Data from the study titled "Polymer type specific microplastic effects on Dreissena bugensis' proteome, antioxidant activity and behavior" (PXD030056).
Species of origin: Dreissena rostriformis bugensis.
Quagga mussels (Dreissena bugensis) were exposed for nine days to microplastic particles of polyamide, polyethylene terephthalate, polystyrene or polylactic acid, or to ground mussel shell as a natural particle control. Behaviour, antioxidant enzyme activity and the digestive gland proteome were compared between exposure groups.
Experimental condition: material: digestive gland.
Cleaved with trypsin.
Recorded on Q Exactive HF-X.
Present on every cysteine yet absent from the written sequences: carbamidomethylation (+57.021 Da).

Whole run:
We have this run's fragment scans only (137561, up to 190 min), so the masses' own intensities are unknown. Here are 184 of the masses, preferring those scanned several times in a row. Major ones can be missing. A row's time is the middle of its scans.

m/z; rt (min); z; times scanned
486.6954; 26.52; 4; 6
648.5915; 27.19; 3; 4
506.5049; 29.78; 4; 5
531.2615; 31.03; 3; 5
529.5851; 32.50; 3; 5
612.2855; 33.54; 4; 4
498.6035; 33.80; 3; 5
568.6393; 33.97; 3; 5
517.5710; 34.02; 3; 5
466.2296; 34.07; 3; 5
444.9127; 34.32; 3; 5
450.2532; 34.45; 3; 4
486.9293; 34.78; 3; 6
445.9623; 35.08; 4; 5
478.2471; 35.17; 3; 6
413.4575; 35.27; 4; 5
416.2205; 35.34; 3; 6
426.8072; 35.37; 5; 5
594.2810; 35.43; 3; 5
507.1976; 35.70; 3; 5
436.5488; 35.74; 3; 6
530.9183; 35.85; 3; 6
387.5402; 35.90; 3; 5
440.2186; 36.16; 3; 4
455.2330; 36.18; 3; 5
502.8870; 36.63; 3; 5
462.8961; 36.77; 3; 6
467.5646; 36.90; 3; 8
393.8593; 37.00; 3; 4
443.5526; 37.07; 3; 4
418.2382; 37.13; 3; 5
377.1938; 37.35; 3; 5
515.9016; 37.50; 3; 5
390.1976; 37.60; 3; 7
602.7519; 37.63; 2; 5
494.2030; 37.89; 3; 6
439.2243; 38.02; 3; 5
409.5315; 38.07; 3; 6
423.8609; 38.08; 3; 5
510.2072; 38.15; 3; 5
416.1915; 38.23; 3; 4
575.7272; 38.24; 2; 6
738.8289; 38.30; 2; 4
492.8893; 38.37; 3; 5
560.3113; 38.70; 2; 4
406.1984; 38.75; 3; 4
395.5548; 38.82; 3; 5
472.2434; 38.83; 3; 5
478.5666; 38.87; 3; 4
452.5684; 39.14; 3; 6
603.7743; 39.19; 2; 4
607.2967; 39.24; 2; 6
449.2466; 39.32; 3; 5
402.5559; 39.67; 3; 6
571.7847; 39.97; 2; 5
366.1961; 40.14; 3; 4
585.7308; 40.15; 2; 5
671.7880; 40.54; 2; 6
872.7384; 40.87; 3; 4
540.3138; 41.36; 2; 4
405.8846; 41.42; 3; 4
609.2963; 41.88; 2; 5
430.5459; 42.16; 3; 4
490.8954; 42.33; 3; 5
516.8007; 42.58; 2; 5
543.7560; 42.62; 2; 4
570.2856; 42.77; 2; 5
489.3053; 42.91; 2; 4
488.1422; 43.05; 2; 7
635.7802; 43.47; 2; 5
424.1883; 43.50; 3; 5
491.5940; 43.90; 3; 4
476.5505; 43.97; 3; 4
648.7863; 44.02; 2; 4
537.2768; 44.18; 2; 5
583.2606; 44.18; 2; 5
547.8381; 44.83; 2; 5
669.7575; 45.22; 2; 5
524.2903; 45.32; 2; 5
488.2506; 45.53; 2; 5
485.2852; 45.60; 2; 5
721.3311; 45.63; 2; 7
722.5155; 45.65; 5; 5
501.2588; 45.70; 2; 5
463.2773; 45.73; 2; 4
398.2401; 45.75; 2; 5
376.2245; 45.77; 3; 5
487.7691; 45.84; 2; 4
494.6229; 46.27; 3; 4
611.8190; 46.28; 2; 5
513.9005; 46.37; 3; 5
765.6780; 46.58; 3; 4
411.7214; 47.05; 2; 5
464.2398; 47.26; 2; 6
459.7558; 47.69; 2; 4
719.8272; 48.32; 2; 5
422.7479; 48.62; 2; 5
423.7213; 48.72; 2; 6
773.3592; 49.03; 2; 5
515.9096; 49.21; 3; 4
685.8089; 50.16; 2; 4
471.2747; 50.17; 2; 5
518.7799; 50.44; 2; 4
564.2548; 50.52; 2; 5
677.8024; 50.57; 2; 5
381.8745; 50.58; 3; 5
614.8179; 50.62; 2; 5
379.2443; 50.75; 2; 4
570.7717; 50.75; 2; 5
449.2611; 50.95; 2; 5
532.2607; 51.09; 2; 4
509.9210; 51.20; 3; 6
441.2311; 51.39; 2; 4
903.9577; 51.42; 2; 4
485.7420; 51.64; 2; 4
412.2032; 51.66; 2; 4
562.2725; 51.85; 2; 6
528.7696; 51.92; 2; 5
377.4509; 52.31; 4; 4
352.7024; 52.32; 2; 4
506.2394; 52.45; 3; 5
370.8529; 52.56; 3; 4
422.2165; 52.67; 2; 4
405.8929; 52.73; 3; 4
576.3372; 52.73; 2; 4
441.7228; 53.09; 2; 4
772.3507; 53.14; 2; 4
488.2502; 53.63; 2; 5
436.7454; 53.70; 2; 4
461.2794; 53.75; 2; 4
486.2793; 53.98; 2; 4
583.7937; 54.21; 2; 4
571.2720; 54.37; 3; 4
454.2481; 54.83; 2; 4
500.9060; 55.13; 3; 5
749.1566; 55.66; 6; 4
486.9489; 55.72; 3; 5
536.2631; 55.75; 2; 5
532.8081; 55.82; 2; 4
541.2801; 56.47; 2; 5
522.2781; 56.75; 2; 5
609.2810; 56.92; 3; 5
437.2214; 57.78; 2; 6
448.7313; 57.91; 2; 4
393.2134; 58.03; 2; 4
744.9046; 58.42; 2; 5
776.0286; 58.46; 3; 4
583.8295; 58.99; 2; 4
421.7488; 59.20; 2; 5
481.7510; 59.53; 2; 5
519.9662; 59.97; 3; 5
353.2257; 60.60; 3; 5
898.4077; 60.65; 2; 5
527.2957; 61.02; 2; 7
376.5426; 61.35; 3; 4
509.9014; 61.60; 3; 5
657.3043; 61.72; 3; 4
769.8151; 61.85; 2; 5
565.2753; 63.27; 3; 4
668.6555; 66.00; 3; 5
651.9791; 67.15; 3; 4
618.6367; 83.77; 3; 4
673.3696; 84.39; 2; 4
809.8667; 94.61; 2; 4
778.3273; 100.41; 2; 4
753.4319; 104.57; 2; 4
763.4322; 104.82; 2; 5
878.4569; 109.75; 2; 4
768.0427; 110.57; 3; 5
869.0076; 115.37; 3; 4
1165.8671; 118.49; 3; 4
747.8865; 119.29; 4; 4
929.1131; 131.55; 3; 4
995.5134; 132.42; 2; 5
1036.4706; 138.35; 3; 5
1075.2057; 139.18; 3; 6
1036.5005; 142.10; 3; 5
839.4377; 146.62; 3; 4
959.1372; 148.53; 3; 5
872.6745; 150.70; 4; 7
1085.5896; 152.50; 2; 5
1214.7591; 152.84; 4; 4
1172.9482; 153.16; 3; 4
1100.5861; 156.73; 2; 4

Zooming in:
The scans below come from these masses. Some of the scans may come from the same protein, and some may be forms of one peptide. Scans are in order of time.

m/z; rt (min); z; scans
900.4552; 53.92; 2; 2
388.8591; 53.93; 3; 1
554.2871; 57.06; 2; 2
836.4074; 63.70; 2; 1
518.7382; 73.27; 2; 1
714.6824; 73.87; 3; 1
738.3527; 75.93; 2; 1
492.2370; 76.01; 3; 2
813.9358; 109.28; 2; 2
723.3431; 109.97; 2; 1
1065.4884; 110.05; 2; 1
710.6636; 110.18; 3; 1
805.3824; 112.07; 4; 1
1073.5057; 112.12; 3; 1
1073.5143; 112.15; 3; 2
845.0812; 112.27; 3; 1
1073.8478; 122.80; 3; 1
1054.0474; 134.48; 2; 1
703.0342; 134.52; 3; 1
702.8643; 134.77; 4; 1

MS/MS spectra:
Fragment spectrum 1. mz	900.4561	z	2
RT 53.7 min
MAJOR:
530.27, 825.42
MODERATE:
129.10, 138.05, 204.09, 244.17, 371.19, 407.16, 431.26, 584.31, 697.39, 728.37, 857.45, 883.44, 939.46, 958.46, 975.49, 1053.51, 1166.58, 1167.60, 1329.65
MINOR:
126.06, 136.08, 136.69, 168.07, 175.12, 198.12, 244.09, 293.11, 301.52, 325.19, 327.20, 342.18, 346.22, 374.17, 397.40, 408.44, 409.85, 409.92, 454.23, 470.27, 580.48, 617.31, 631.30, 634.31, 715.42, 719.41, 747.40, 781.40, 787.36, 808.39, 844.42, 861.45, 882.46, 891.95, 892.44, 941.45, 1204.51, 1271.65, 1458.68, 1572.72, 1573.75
Fragment ions: 136.08 Imm-Y, 175.12 y(1), 244.09 int NE, 293.11 int EY, 325.19 b(3)-NH3, 342.18 int LNN, 407.16 int NEY, 454.23 b(4)-NH3, 530.27 y(5), 634.31 b(5), 719.41 a(6), 728.37 y(7), 747.40 b(6), 808.39 y(8)-NH3, 825.42 y(8), 844.42 b(7)-NH3, 861.45 b(7), 891.95 precursor-NH3^2+, 939.46 y(9), 958.46 b(8)-NH3, 975.49 b(8), 1053.51 y(10), 1166.58 y(11), 1329.65 y(12), 1458.68 y(13), 1572.72 y(14)
Proposed peptide: KVNEYLNNPPTPGSNR (firm)

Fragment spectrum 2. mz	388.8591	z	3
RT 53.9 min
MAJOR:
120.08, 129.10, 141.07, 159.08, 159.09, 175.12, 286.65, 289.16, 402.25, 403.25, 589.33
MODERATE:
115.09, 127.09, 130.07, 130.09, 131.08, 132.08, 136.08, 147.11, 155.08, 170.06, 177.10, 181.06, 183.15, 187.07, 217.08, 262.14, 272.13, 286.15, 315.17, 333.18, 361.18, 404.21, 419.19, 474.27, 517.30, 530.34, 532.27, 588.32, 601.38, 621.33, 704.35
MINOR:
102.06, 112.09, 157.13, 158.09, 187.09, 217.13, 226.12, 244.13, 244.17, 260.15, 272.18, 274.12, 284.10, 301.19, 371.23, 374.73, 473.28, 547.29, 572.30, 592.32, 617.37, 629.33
Fragment ions: 102.06 Imm-E, 112.09 Imm-R-NH3, 120.08 Imm-F, 129.10 y(1)-H2O, 130.09 y(1)-NH3, 147.11 y(1), 217.08 a(2), 301.19 y(5)^2+, 374.73 y(6)^2+, 530.34 y(4), 601.38 y(5)
Proposed peptide: DEDGFANLRK (fair)

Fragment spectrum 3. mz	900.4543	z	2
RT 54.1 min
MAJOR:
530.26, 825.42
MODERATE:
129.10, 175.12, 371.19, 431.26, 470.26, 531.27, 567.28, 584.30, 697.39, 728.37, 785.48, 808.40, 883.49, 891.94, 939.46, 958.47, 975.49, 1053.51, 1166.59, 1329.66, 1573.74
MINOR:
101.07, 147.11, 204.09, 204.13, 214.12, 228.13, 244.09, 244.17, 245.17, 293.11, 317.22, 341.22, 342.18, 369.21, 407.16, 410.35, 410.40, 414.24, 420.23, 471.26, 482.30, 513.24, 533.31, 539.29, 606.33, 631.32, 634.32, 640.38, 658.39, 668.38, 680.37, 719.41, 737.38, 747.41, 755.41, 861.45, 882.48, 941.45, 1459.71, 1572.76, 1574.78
The same precursor as scan 1 and at about the same time. Recurring here: scan 1's y(1), y(5), y(7), y(8), y(9), y(10), y(11) and y(12).
Fragment ions: 175.12 y(1), 214.12 int VN, 228.13 int LN, 244.09 int NE, 293.11 int EY, 342.18 int LNN, 407.16 int NEY, 471.26 b(4), 513.24 y(5)-NH3, 530.26 y(5), 606.33 a(5), 631.32 y(6), 634.32 b(5), 719.41 a(6), 728.37 y(7), 747.41 b(6), 808.40 y(8)-NH3, 825.42 y(8), 861.45 b(7), 891.94 precursor-NH3^2+, 939.46 y(9), 958.47 b(8)-NH3, 975.49 b(8), 1053.51 y(10), 1166.59 y(11), 1329.66 y(12), 1572.76 y(14)
Proposed peptide: KVNEYLNNPPTPGSNR (firm)

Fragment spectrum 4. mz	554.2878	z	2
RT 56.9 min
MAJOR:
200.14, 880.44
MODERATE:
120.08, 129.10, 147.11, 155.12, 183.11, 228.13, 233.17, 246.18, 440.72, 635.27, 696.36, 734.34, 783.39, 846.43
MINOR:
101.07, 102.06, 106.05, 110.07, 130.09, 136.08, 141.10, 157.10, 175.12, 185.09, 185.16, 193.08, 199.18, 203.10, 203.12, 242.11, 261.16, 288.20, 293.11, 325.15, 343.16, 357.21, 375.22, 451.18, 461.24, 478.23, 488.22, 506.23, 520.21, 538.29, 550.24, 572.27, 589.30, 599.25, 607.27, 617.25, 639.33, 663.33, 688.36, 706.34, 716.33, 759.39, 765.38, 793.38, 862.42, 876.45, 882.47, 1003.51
Fragment ions: 102.06 Imm-E, 129.10 y(1)-H2O, 130.09 y(1)-NH3, 136.08 Imm-Y, 147.11 y(1), 157.10 int PS-CO, 185.09 int PS, 200.14 a(2), 228.13 b(2), 242.11 int PSG, 246.18 y(2), 293.11 int YE, 343.16 int PSGT, 357.21 y(3)-H2O, 375.22 y(3), 440.72 y(8)^2+, 451.18 int GTYE, 506.23 int PSGTY, 538.29 y(4), 635.27 int PSGTYE, 639.33 y(5), 696.36 y(6), 716.33 b(7)-NH3, 765.38 y(7)-H2O, 783.39 y(7), 862.42 y(8)-H2O, 880.44 y(8)
Proposed peptide: NLPSGTYEVK (firm)

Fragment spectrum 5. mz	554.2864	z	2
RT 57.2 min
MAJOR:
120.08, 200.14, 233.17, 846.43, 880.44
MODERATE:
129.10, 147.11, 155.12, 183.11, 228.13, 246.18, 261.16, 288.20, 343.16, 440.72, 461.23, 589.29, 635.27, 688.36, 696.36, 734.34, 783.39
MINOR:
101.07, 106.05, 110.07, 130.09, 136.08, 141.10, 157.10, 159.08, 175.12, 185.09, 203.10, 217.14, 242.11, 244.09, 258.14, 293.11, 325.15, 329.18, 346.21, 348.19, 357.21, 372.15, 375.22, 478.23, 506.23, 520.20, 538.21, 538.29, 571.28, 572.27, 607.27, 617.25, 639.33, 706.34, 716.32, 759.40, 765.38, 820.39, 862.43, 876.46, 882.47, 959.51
The same precursor as scan 4 and at about the same time. The peaks in common include scan 4's y(2), y(3), y(4), y(5), y(6), y(7), y(8) and y(8)^2+.
Fragment ions: 129.10 y(1)-H2O, 130.09 y(1)-NH3, 136.08 Imm-Y, 147.11 y(1), 157.10 int PS-CO, 159.08 int GT, 185.09 int PS, 200.14 a(2), 228.13 b(2), 242.11 int PSG, 246.18 y(2), 293.11 int YE, 343.16 int PSGT, 357.21 y(3)-H2O, 375.22 y(3), 440.72 y(8)^2+, 506.23 int PSGTY, 538.29 y(4), 635.27 int PSGTYE, 639.33 y(5), 696.36 y(6), 716.32 b(7)-NH3, 765.38 y(7)-H2O, 783.39 y(7), 862.43 y(8)-H2O, 880.44 y(8)
Proposed peptide: NLPSGTYEVK (firm)

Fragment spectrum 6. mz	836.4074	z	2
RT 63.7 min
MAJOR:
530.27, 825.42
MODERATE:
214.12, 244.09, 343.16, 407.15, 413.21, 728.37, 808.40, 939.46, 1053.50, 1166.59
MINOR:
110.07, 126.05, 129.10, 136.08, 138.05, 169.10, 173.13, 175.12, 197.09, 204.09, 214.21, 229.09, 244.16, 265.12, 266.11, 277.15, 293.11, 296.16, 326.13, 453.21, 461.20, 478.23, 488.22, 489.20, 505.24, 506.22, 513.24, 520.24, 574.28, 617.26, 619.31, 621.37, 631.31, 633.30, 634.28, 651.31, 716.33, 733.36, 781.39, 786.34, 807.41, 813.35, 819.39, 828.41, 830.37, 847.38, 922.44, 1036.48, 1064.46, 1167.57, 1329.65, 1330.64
Compared with scan 3, this peptide measures about 128.09 Da lighter. Shared peaks include that scan's y(5), y(6), y(7), y(8), y(9), y(10), y(11) and y(12). Moved by the same mass: that scan's b(4) to 343.16 (b(3) here), b(5) to 506.22 (b(4) here), b(6) to 619.31 (b(5) here), b(7) to 733.36 (b(6) here).
Fragment ions: 136.08 Imm-Y, 175.12 y(1), 197.09 b(2)-NH3, 214.12 b(2), 229.09 int NN, 244.09 int NE, 265.12 int EY-CO, 277.15 int YL, 293.11 int EY, 296.16 int PPT, 326.13 b(3)-NH3, 343.16 b(3), 407.15 int NEY, 413.21 y(8)^2+, 478.23 a(4), 488.22 b(4)-H2O, 489.20 b(4)-NH3, 505.24 int YLNN, 506.22 b(4), 513.24 y(5)-NH3, 520.24 int NEYL, 530.27 y(5), 619.31 b(5), 631.31 y(6), 716.33 b(6)-NH3, 728.37 y(7), 733.36 b(6), 807.41 y(8)-H2O, 808.40 y(8)-NH3, 825.42 y(8), 830.37 b(7)-NH3, 922.44 y(9)-NH3, 939.46 y(9), 1036.48 y(10)-NH3, 1053.50 y(10), 1166.59 y(11), 1329.65 y(12), 1330.64 y(12) isotope
Proposed peptide: VNEYLNNPPTPGSNR (firm)

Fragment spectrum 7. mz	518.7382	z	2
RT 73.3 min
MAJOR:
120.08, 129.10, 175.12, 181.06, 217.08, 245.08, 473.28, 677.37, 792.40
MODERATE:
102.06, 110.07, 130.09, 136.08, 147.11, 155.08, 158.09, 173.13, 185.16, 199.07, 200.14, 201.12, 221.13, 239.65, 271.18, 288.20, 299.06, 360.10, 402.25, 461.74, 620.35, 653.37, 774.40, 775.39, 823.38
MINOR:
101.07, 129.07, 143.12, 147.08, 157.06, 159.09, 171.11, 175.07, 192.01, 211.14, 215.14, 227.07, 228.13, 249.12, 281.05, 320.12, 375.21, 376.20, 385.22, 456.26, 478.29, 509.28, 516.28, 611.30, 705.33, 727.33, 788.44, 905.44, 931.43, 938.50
Fragment ions: 102.06 Imm-E, 120.08 Imm-F, 158.09 y(1)-NH3, 175.12 y(1), 200.14 int NL-CO, 217.08 a(2), 227.07 b(2)-H2O, 228.13 int NL, 245.08 b(2), 271.18 y(2)-NH3, 288.20 y(2), 320.12 int DGF, 360.10 b(3), 385.22 y(3)-NH3, 402.25 y(3), 456.26 y(4)-NH3, 473.28 y(4), 620.35 y(5), 677.37 y(6), 792.40 y(7)
Proposed peptide: DEDGFANLR (firm)

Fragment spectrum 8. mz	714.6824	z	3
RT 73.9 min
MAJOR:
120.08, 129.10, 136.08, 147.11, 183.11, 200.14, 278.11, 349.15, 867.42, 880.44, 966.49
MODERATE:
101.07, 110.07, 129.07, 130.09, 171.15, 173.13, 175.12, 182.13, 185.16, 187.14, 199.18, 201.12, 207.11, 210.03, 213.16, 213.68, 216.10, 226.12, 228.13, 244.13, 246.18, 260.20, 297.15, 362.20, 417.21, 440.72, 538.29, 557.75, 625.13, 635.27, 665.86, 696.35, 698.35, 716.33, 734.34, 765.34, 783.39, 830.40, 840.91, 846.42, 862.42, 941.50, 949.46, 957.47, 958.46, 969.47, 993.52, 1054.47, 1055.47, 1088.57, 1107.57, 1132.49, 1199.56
Relative to scan 4, the neutral mass is about 1034.46 Da heavier. The peaks in common include that scan's y(1), y(2), y(4), y(6), y(7), y(8) and y(8)^2+.
Fragment ions: 101.07 a(1), 120.08 Imm-F, 129.10 y(1)-H2O, 130.09 y(1)-NH3, 136.08 Imm-Y, 147.11 y(1), 200.14 a(2), 228.13 b(2), 246.18 y(2), 297.15 b(3)-H2O, 440.72 y(8)^2+, 538.29 y(4), 635.27 int PSGTYE, 696.35 y(6), 783.39 y(7), 840.91 y(15)^2+, 862.42 y(8)-H2O, 880.44 y(8), 993.52 y(9), 1107.57 y(10), 1132.49 b(10)-NH3
Proposed peptide: QVSFSDENKNLPSGTYEVK (firm)

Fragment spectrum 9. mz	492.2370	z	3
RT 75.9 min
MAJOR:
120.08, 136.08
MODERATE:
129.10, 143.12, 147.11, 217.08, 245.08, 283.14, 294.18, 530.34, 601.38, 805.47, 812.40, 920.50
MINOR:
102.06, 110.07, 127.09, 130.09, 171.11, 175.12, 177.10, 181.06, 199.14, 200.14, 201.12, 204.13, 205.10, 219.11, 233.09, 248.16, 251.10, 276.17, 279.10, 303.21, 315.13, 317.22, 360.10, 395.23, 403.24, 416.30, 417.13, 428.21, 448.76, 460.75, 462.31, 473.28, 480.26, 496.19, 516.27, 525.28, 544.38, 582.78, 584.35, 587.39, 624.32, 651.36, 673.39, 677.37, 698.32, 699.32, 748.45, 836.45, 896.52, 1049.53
Fragment ions: 102.06 Imm-E, 120.08 Imm-F, 129.10 y(1)-H2O, 130.09 y(1)-NH3, 136.08 Imm-Y, 147.11 y(1), 177.10 int GF-CO, 200.14 y(3)-NH3^2+, 205.10 int GF, 217.08 int DE-CO, 219.11 int FA, 245.08 int DE, 251.10 int YD-CO, 279.10 int YD, 283.14 a(2), 303.21 y(2), 360.10 int DED, 403.24 y(7)^2+, 416.30 y(3), 417.13 int DEDG, 460.75 y(8)^2+, 516.27 y(9)-H2O^2+, 525.28 y(9)^2+, 530.34 y(4), 582.78 y(10)^2+, 584.35 y(5)-NH3, 601.38 y(5), 748.45 y(6), 805.47 y(7), 920.50 y(8), 1049.53 y(9)
Proposed peptide: FYDEDGFANLRK (firm)

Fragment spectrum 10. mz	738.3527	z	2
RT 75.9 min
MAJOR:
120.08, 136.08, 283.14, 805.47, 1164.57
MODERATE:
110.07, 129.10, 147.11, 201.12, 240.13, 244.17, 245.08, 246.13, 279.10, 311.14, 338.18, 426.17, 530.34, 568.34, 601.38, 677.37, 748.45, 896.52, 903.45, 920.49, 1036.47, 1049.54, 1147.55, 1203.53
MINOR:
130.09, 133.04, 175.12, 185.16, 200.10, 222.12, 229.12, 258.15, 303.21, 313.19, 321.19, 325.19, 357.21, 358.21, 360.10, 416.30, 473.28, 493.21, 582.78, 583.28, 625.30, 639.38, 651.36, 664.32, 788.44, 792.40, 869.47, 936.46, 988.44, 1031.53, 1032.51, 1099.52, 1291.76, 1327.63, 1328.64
Fragment ions: 120.08 Imm-F, 129.10 y(1)-H2O, 130.09 y(1)-NH3, 136.08 Imm-Y, 147.11 y(1), 245.08 int DE, 279.10 int YD, 283.14 a(2), 303.21 y(2), 311.14 b(2), 360.10 int DED, 416.30 y(3), 426.17 b(3), 530.34 y(4), 582.78 y(10)^2+, 583.28 y(10)^2+ isotope, 601.38 y(5), 664.32 y(11)^2+, 748.45 y(6), 788.44 y(7)-NH3, 805.47 y(7), 920.49 y(8), 1031.53 y(9)-H2O, 1032.51 y(9)-NH3, 1049.54 y(9), 1164.57 y(10), 1327.63 y(11), 1328.64 y(11) isotope
Proposed peptide: FYDEDGFANLRK at M+1 (firm)

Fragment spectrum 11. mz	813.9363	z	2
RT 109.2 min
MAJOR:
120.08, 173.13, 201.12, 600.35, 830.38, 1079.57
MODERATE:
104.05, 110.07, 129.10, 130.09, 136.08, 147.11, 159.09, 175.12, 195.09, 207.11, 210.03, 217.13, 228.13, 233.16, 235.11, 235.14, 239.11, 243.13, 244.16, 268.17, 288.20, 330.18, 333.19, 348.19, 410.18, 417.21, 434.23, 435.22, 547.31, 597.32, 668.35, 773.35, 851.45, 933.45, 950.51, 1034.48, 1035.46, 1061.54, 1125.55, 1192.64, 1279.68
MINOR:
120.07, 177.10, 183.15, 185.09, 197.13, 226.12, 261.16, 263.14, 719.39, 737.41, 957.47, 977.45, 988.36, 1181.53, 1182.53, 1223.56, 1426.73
Fragment ions: -
Proposed peptide: unidentified

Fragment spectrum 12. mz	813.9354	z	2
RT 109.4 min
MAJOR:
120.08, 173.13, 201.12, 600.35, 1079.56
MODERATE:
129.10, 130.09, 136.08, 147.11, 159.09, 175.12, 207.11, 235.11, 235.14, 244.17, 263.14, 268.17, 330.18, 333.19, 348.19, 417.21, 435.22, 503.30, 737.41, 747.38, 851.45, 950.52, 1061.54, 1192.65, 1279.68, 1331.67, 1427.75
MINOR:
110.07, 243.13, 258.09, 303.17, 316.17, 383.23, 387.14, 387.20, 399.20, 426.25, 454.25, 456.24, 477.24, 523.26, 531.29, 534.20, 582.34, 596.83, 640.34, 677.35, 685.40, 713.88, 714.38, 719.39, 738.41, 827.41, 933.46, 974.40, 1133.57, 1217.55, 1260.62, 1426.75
Fragment ions: -
Proposed peptide: none found

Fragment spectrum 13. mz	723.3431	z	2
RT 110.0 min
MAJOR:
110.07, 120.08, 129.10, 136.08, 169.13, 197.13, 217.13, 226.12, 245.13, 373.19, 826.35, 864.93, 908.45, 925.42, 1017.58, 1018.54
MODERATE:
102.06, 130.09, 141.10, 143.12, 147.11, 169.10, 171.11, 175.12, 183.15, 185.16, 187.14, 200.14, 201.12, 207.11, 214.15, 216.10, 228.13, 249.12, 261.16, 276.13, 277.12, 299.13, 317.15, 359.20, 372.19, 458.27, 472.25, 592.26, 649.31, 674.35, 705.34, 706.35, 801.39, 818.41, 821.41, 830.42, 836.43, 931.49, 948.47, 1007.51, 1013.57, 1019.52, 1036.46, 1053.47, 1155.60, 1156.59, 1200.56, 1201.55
Fragment ions: 102.06 Imm-E, 120.08 Imm-F, 129.10 y(1)-H2O, 130.09 y(1)-NH3, 147.11 y(1), 217.13 a(2), 245.13 b(2), 261.16 y(2), 372.19 y(3)-H2O, 373.19 int PFQ, 472.25 int PFQV, 592.26 y(5), 649.31 y(11)^2+, 706.35 b(6), 826.35 y(7), 925.42 y(8), 1036.46 y(9)-NH3, 1053.47 y(9), 1200.56 y(10)
Proposed peptide: FPFQVSFSDENK at M+1 (firm)

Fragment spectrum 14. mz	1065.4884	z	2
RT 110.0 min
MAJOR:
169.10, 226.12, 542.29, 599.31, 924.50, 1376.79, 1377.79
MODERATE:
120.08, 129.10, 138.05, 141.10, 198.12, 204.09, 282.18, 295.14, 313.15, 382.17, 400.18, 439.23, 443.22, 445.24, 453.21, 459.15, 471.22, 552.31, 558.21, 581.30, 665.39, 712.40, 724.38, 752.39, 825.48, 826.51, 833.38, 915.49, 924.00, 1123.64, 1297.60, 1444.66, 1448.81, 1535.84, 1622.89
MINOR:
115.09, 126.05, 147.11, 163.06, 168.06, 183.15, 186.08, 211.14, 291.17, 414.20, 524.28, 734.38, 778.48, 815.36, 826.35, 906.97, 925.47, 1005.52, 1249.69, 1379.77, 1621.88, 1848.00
Fragment ions: 120.08 Imm-F, 129.10 y(1)-H2O, 147.11 y(1), 459.15 b(4), 558.21 b(5), 815.36 b(7)-H2O, 826.35 y(7), 833.38 b(7), 1297.60 y(11), 1444.66 y(12)
Proposed peptide: NDDNVKFPFQVSFSDENK (good)

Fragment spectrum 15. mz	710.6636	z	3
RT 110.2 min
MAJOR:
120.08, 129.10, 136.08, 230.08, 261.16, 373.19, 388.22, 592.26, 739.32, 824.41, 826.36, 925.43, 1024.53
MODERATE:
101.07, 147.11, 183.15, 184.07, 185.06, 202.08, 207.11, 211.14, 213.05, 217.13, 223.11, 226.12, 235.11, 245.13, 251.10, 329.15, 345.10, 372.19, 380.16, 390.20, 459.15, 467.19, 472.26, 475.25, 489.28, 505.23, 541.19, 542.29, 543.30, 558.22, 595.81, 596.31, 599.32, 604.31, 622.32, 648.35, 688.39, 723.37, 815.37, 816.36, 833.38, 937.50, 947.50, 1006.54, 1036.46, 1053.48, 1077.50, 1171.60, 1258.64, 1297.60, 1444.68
Same neutral mass as scan 14, at another charge and at about the same time. Shared peaks include that scan's b(4), b(5), b(7), y(1), y(7), y(11) and y(12).
Fragment ions: 101.07 Imm-Q, 120.08 Imm-F, 129.10 y(1)-H2O, 147.11 y(1), 202.08 a(2), 207.11 int SF-CO, 213.05 b(2)-NH3, 217.13 int FP-CO, 230.08 b(2), 235.11 int SF, 245.13 int FP, 261.16 y(2), 329.15 int DNV, 345.10 b(3), 372.19 y(3)-H2O, 373.19 int PFQ, 390.20 y(3), 459.15 b(4), 489.28 int NVKF, 505.23 y(4), 541.19 b(5)-NH3, 558.22 b(5), 592.26 y(5), 739.32 y(6), 815.37 b(7)-H2O, 816.36 b(7)-NH3, 826.36 y(7), 833.38 b(7), 925.43 y(8), 1036.46 y(9)-NH3, 1053.48 y(9), 1077.50 b(9), 1297.60 y(11), 1444.68 y(12)
Proposed peptide: NDDNVKFPFQVSFSDENK (firm)

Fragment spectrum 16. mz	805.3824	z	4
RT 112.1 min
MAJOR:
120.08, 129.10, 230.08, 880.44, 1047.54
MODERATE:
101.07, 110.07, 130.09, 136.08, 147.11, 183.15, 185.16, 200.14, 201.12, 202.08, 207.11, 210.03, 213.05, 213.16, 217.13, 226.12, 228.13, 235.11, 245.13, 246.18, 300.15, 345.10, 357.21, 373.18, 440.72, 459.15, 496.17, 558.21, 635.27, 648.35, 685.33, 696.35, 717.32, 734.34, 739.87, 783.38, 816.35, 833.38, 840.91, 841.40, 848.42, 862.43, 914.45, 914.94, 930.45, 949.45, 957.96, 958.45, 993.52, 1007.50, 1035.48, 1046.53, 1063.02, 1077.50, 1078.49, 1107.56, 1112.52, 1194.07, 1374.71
Compared with scan 8, the neutral mass is about 1076.48 Da heavier. Recurring here: that scan's y(2), y(6), y(7), y(8), y(8)^2+, y(9), y(10) and y(15)^2+.
Fragment ions: 101.07 Imm-Q, 120.08 Imm-F, 129.10 y(1)-H2O, 130.09 y(1)-NH3, 136.08 Imm-Y, 147.11 y(1), 200.14 int QV-CO, 202.08 a(2), 207.11 int SF-CO, 213.05 b(2)-NH3, 217.13 int FP-CO, 228.13 int QV, 230.08 b(2), 235.11 int SF, 245.13 int FP, 246.18 y(2), 345.10 b(3), 357.21 y(3)-H2O, 373.18 int PFQ, 440.72 y(8)^2+, 459.15 b(4), 558.21 b(5), 635.27 int PSGTYE, 696.35 y(6), 739.87 y(13)^2+, 783.38 y(7), 816.35 b(7)-NH3, 833.38 b(7), 840.91 y(15)^2+, 862.43 y(8)-H2O, 880.44 y(8), 914.45 y(16)^2+, 949.45 y(17)-NH3^2+, 957.96 y(17)^2+, 958.45 y(17)^2+ isotope, 993.52 y(9), 1007.50 y(18)^2+, 1063.02 y(19)-NH3^2+, 1077.50 b(9), 1107.56 y(10)
Proposed peptide: NDDNVKFPFQVSFSDENKNLPSGTYEVK (good)

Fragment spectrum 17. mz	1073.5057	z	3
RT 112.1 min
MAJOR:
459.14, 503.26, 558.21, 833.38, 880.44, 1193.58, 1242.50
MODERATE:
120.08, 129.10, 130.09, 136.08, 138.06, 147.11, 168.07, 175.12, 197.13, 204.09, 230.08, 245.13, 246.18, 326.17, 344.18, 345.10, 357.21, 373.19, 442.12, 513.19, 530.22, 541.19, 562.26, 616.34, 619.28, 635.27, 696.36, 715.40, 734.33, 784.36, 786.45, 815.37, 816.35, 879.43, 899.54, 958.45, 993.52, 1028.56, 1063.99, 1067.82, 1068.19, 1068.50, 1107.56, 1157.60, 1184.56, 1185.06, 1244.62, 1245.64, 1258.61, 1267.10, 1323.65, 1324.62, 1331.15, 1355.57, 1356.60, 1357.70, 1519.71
Same neutral mass as scan 16, at another charge and at about the same time. The peaks in common include that scan's b(5), b(7), y(1), y(2), y(6), y(8), y(9) and y(10).
Fragment ions: 120.08 Imm-F, 129.10 y(1)-H2O, 130.09 y(1)-NH3, 136.08 Imm-Y, 147.11 y(1), 230.08 b(2), 245.13 int FP, 246.18 y(2), 345.10 b(3), 357.21 y(3)-H2O, 373.19 int PFQ, 442.12 b(4)-NH3, 459.14 b(4), 530.22 a(5), 541.19 b(5)-NH3, 558.21 b(5), 635.27 int PSGTYE, 696.36 y(6), 815.37 b(7)-H2O, 816.35 b(7)-NH3, 833.38 b(7), 880.44 y(8), 993.52 y(9), 1067.82 precursor-NH3^3+, 1107.56 y(10), 1184.56 y(21)-H2O^2+, 1185.06 y(21)-NH3^2+, 1193.58 y(21)^2+, 1258.61 y(22)-NH3^2+, 1267.10 y(22)^2+, 1331.15 y(23)^2+
Proposed peptide: NDDNVKFPFQVSFSDENKNLPSGTYEVK (good)

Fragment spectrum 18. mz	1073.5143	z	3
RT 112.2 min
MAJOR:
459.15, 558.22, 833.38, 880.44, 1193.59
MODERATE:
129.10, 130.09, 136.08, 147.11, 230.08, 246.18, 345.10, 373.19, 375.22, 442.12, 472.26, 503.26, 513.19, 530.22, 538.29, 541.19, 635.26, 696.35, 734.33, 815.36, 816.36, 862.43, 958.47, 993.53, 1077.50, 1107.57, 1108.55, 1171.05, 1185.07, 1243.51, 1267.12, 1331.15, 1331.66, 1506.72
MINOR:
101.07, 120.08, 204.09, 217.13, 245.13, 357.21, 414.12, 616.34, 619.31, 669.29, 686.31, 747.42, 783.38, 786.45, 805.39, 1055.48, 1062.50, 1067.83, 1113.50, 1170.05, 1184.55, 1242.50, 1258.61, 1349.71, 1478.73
The same neutral mass as scan 16, in a different charge state and at about the same time. Recurring here: scan 16's b(9), y(1), y(2), y(6), y(7), y(8), y(9) and y(10).
Fragment ions: 101.07 Imm-Q, 120.08 Imm-F, 129.10 y(1)-H2O, 130.09 y(1)-NH3, 136.08 Imm-Y, 147.11 y(1), 217.13 int FP-CO, 230.08 b(2), 245.13 int FP, 246.18 y(2), 345.10 b(3), 357.21 y(3)-H2O, 373.19 int PFQ, 375.22 y(3), 442.12 b(4)-NH3, 459.15 b(4), 472.26 int PFQV, 530.22 a(5), 538.29 y(4), 541.19 b(5)-NH3, 558.22 b(5), 635.26 int PSGTYE, 669.29 b(6)-NH3, 686.31 b(6), 696.35 y(6), 783.38 y(7), 815.36 b(7)-H2O, 816.36 b(7)-NH3, 833.38 b(7), 862.43 y(8)-H2O, 880.44 y(8), 993.53 y(9), 1062.50 y(19)-H2O^2+, 1067.83 precursor-NH3^3+, 1077.50 b(9), 1107.57 y(10), 1113.50 b(19)^2+, 1170.05 b(20)^2+, 1185.07 y(21)-NH3^2+, 1193.59 y(21)^2+, 1258.61 y(22)-NH3^2+, 1267.12 y(22)^2+, 1331.15 y(23)^2+, 1331.66 y(23)^2+ isotope, 1349.71 y(12), 1478.73 y(13)
Proposed peptide: NDDNVKFPFQVSFSDENKNLPSGTYEVK (firm)

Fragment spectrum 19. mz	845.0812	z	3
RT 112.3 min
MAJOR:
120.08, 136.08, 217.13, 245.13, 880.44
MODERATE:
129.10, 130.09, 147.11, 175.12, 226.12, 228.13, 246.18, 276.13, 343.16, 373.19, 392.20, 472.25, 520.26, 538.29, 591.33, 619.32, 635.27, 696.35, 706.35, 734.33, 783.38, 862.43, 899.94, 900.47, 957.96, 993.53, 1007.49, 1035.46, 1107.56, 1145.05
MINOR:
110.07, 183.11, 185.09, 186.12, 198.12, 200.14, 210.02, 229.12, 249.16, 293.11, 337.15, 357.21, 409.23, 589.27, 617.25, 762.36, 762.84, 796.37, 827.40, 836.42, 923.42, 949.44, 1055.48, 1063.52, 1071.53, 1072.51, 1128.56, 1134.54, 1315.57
Compared with scan 8, the neutral mass is about 391.20 Da heavier. The peaks in common include that scan's y(1), y(2), y(4), y(6), y(7), y(8), y(9) and y(10). Shifted by that mass: that scan's b(2) to 619.32 (b(5) here).
Fragment ions: 120.08 Imm-F, 129.10 y(1)-H2O, 130.09 y(1)-NH3, 136.08 Imm-Y, 147.11 y(1), 185.09 int PS, 200.14 int QV-CO, 217.13 a(2), 228.13 int QV, 229.12 int EV, 245.13 b(2), 246.18 y(2), 276.13 int FQ, 293.11 int YE, 343.16 int PSGT, 357.21 y(3)-H2O, 373.19 int PFQ, 392.20 b(3), 472.25 int PFQV, 520.26 b(4), 538.29 y(4), 591.33 a(5), 619.32 b(5), 635.27 int PSGTYE, 696.35 y(6), 706.35 b(6), 783.38 y(7), 827.40 b(14)^2+, 862.43 y(8)-H2O, 880.44 y(8), 923.42 b(8)-NH3, 949.44 y(17)-NH3^2+, 957.96 y(17)^2+, 993.53 y(9), 1007.49 y(18)^2+, 1055.48 b(9), 1071.53 y(19)^2+, 1107.56 y(10), 1145.05 y(20)^2+
Proposed peptide: FPFQVSFSDENKNLPSGTYEVK (firm)

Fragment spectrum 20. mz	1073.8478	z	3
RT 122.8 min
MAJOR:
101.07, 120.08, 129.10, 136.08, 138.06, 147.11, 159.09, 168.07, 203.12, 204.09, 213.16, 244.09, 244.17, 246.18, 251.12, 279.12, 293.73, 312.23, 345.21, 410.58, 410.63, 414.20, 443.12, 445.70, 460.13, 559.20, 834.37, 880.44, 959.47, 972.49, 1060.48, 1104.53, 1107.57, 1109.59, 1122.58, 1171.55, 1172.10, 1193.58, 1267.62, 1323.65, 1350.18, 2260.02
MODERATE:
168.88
Fragment ions: 101.07 Imm-Q, 120.08 Imm-F, 129.10 y(1)-H2O, 136.08 Imm-Y, 147.11 y(1), 246.18 y(2), 460.13 b(4), 559.20 b(5), 834.37 b(7), 880.44 y(8), 1060.48 b(9)-H2O, 1107.57 y(10), 1193.58 y(21)^2+
Proposed peptide: N[Deamidated]DDNVKFPFQVSFSDENKNLPSGTYEVK (tentative); or NDDN[Deamidated]VKFPFQVSFSDENKNLPSGTYEVK (tentative)

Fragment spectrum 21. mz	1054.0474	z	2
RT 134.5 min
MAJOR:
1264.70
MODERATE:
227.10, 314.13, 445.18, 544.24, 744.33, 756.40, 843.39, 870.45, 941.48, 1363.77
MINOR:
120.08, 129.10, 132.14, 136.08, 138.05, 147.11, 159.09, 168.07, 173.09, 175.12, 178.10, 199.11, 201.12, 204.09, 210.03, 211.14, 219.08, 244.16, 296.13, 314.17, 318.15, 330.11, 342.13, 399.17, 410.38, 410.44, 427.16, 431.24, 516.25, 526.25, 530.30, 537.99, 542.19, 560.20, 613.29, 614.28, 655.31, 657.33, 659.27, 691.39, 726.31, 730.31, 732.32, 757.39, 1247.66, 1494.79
Fragment ions: 175.12 y(1), 199.11 int PE-CO, 211.14 int PI, 219.08 int SM, 227.10 int PE, 296.13 int PES-H2O, 314.13 int PES, 318.15 int SMV, 342.13 int DPE, 431.24 y(3), 445.18 int PESM, 526.25 b(5), 530.30 y(4), 544.24 int PESMV, 613.29 b(6), 726.31 b(7)-H2O, 744.33 b(7), 756.40 y(6), 843.39 b(8), 870.45 y(7), 941.48 y(8), 1247.66 y(11)-NH3, 1264.70 y(11), 1363.77 y(12), 1494.79 y(13)
Proposed peptide: ALDPESMVPILANPEVQQR (firm)

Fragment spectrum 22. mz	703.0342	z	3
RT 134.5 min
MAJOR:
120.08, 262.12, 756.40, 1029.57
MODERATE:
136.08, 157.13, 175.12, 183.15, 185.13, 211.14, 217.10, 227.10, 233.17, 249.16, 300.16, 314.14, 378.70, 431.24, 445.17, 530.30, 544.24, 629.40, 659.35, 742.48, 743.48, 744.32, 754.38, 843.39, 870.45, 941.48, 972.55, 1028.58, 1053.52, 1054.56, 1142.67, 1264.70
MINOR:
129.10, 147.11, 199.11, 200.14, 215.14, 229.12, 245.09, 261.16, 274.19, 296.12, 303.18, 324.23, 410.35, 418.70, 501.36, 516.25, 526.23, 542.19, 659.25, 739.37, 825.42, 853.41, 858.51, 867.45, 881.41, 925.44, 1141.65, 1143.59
The same neutral mass as scan 21, in a different charge state and at about the same time. Shared peaks include scan 21's b(8), y(1), y(3), y(4), y(6), y(7), y(8) and y(11).
Fragment ions: 157.13 a(2), 175.12 y(1), 183.15 int PI-CO, 185.13 b(2), 199.11 int PE-CO, 211.14 int PI, 227.10 int PE, 229.12 int LD, 296.12 int PES-H2O, 300.16 b(3), 303.18 y(2), 314.14 int PES, 324.23 int PIL, 378.70 y(6)^2+, 431.24 y(3), 445.17 int PESM, 530.30 y(4), 544.24 int PESMV, 659.35 y(5), 739.37 y(6)-NH3, 744.32 b(7), 756.40 y(6), 843.39 b(8), 853.41 y(7)-NH3, 870.45 y(7), 941.48 y(8), 1053.52 b(10), 1054.56 y(9), 1264.70 y(11)
Proposed peptide: ALDPESMVPILANPEVQQR (firm)

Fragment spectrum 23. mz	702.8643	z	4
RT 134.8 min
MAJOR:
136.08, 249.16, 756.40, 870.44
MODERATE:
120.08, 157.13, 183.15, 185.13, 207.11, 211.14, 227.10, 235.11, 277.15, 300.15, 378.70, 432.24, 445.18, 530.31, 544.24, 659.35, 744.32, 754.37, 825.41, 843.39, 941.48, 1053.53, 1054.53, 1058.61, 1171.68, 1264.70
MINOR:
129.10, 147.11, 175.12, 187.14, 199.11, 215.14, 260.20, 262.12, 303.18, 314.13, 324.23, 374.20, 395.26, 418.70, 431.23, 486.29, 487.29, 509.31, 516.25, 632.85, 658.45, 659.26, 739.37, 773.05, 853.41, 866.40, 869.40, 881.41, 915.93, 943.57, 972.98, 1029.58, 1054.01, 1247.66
Fragment ions: -
Proposed peptide: unknown

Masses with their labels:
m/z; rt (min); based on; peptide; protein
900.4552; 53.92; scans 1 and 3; KVNEYLNNPPTPGSNR; DEUBAD domain-containing protein (A0A9D4EMF5)
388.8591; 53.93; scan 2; DEDGFANLRK (uncertain); Translocon-associated protein subunit delta (A0A9D4MRZ3), if the peptide is right
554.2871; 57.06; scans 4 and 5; NLPSGTYEVK; Translocon-associated protein subunit delta (A0A9D4MRZ3)
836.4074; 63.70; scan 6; VNEYLNNPPTPGSNR; DEUBAD domain-containing protein (A0A9D4EMF5)
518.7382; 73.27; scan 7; DEDGFANLR; Translocon-associated protein subunit delta (A0A9D4MRZ3)
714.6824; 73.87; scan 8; QVSFSDENKNLPSGTYEVK; Translocon-associated protein subunit delta (A0A9D4MRZ3)
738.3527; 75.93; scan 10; FYDEDGFANLRK at M+1; Translocon-associated protein subunit delta (A0A9D4MRZ3)
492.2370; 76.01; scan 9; FYDEDGFANLRK; Translocon-associated protein subunit delta (A0A9D4MRZ3)
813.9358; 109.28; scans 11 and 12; unknown; -
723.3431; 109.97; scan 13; FPFQVSFSDENK at M+1; Translocon-associated protein subunit delta (A0A9D4MRZ3)
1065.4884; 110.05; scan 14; NDDNVKFPFQVSFSDENK; Translocon-associated protein subunit delta (A0A9D4MRZ3)
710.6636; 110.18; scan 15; NDDNVKFPFQVSFSDENK; Translocon-associated protein subunit delta (A0A9D4MRZ3)
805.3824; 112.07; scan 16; NDDNVKFPFQVSFSDENKNLPSGTYEVK; Translocon-associated protein subunit delta (A0A9D4MRZ3)
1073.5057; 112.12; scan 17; NDDNVKFPFQVSFSDENKNLPSGTYEVK; Translocon-associated protein subunit delta (A0A9D4MRZ3)
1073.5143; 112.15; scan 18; NDDNVKFPFQVSFSDENKNLPSGTYEVK; Translocon-associated protein subunit delta (A0A9D4MRZ3)
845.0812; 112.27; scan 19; FPFQVSFSDENKNLPSGTYEVK; Translocon-associated protein subunit delta (A0A9D4MRZ3)
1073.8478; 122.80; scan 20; N[Deamidated]DDNVKFPFQVSFSDENKNLPSGTYEVK (site uncertain); Translocon-associated protein subunit delta (A0A9D4MRZ3)
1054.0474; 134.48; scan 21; ALDPESMVPILANPEVQQR; DEUBAD domain-containing protein (A0A9D4EMF5)
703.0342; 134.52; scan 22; ALDPESMVPILANPEVQQR; DEUBAD domain-containing protein (A0A9D4EMF5)
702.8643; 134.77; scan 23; unknown; -

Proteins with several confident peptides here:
- Scans 1, 3, 6, 21 and 22: 3 peptides of DEUBAD domain-containing protein (DPMN_158991, A0A9D4EMF5, Dreissena polymorpha). These scans cover residues 19-34 and 187-205 of its 295 residues.
- Scans 4, 5, 7, 8, 9, 10, 13, 14, 15, 16, 17, 18, 19 and 20: 8 peptides of Translocon-associated protein subunit delta (DPMN_004582, A0A9D4MRZ3, Dreissena polymorpha). These scans cover residues 79-118 of its 175 residues. Scan 2 may belong here too.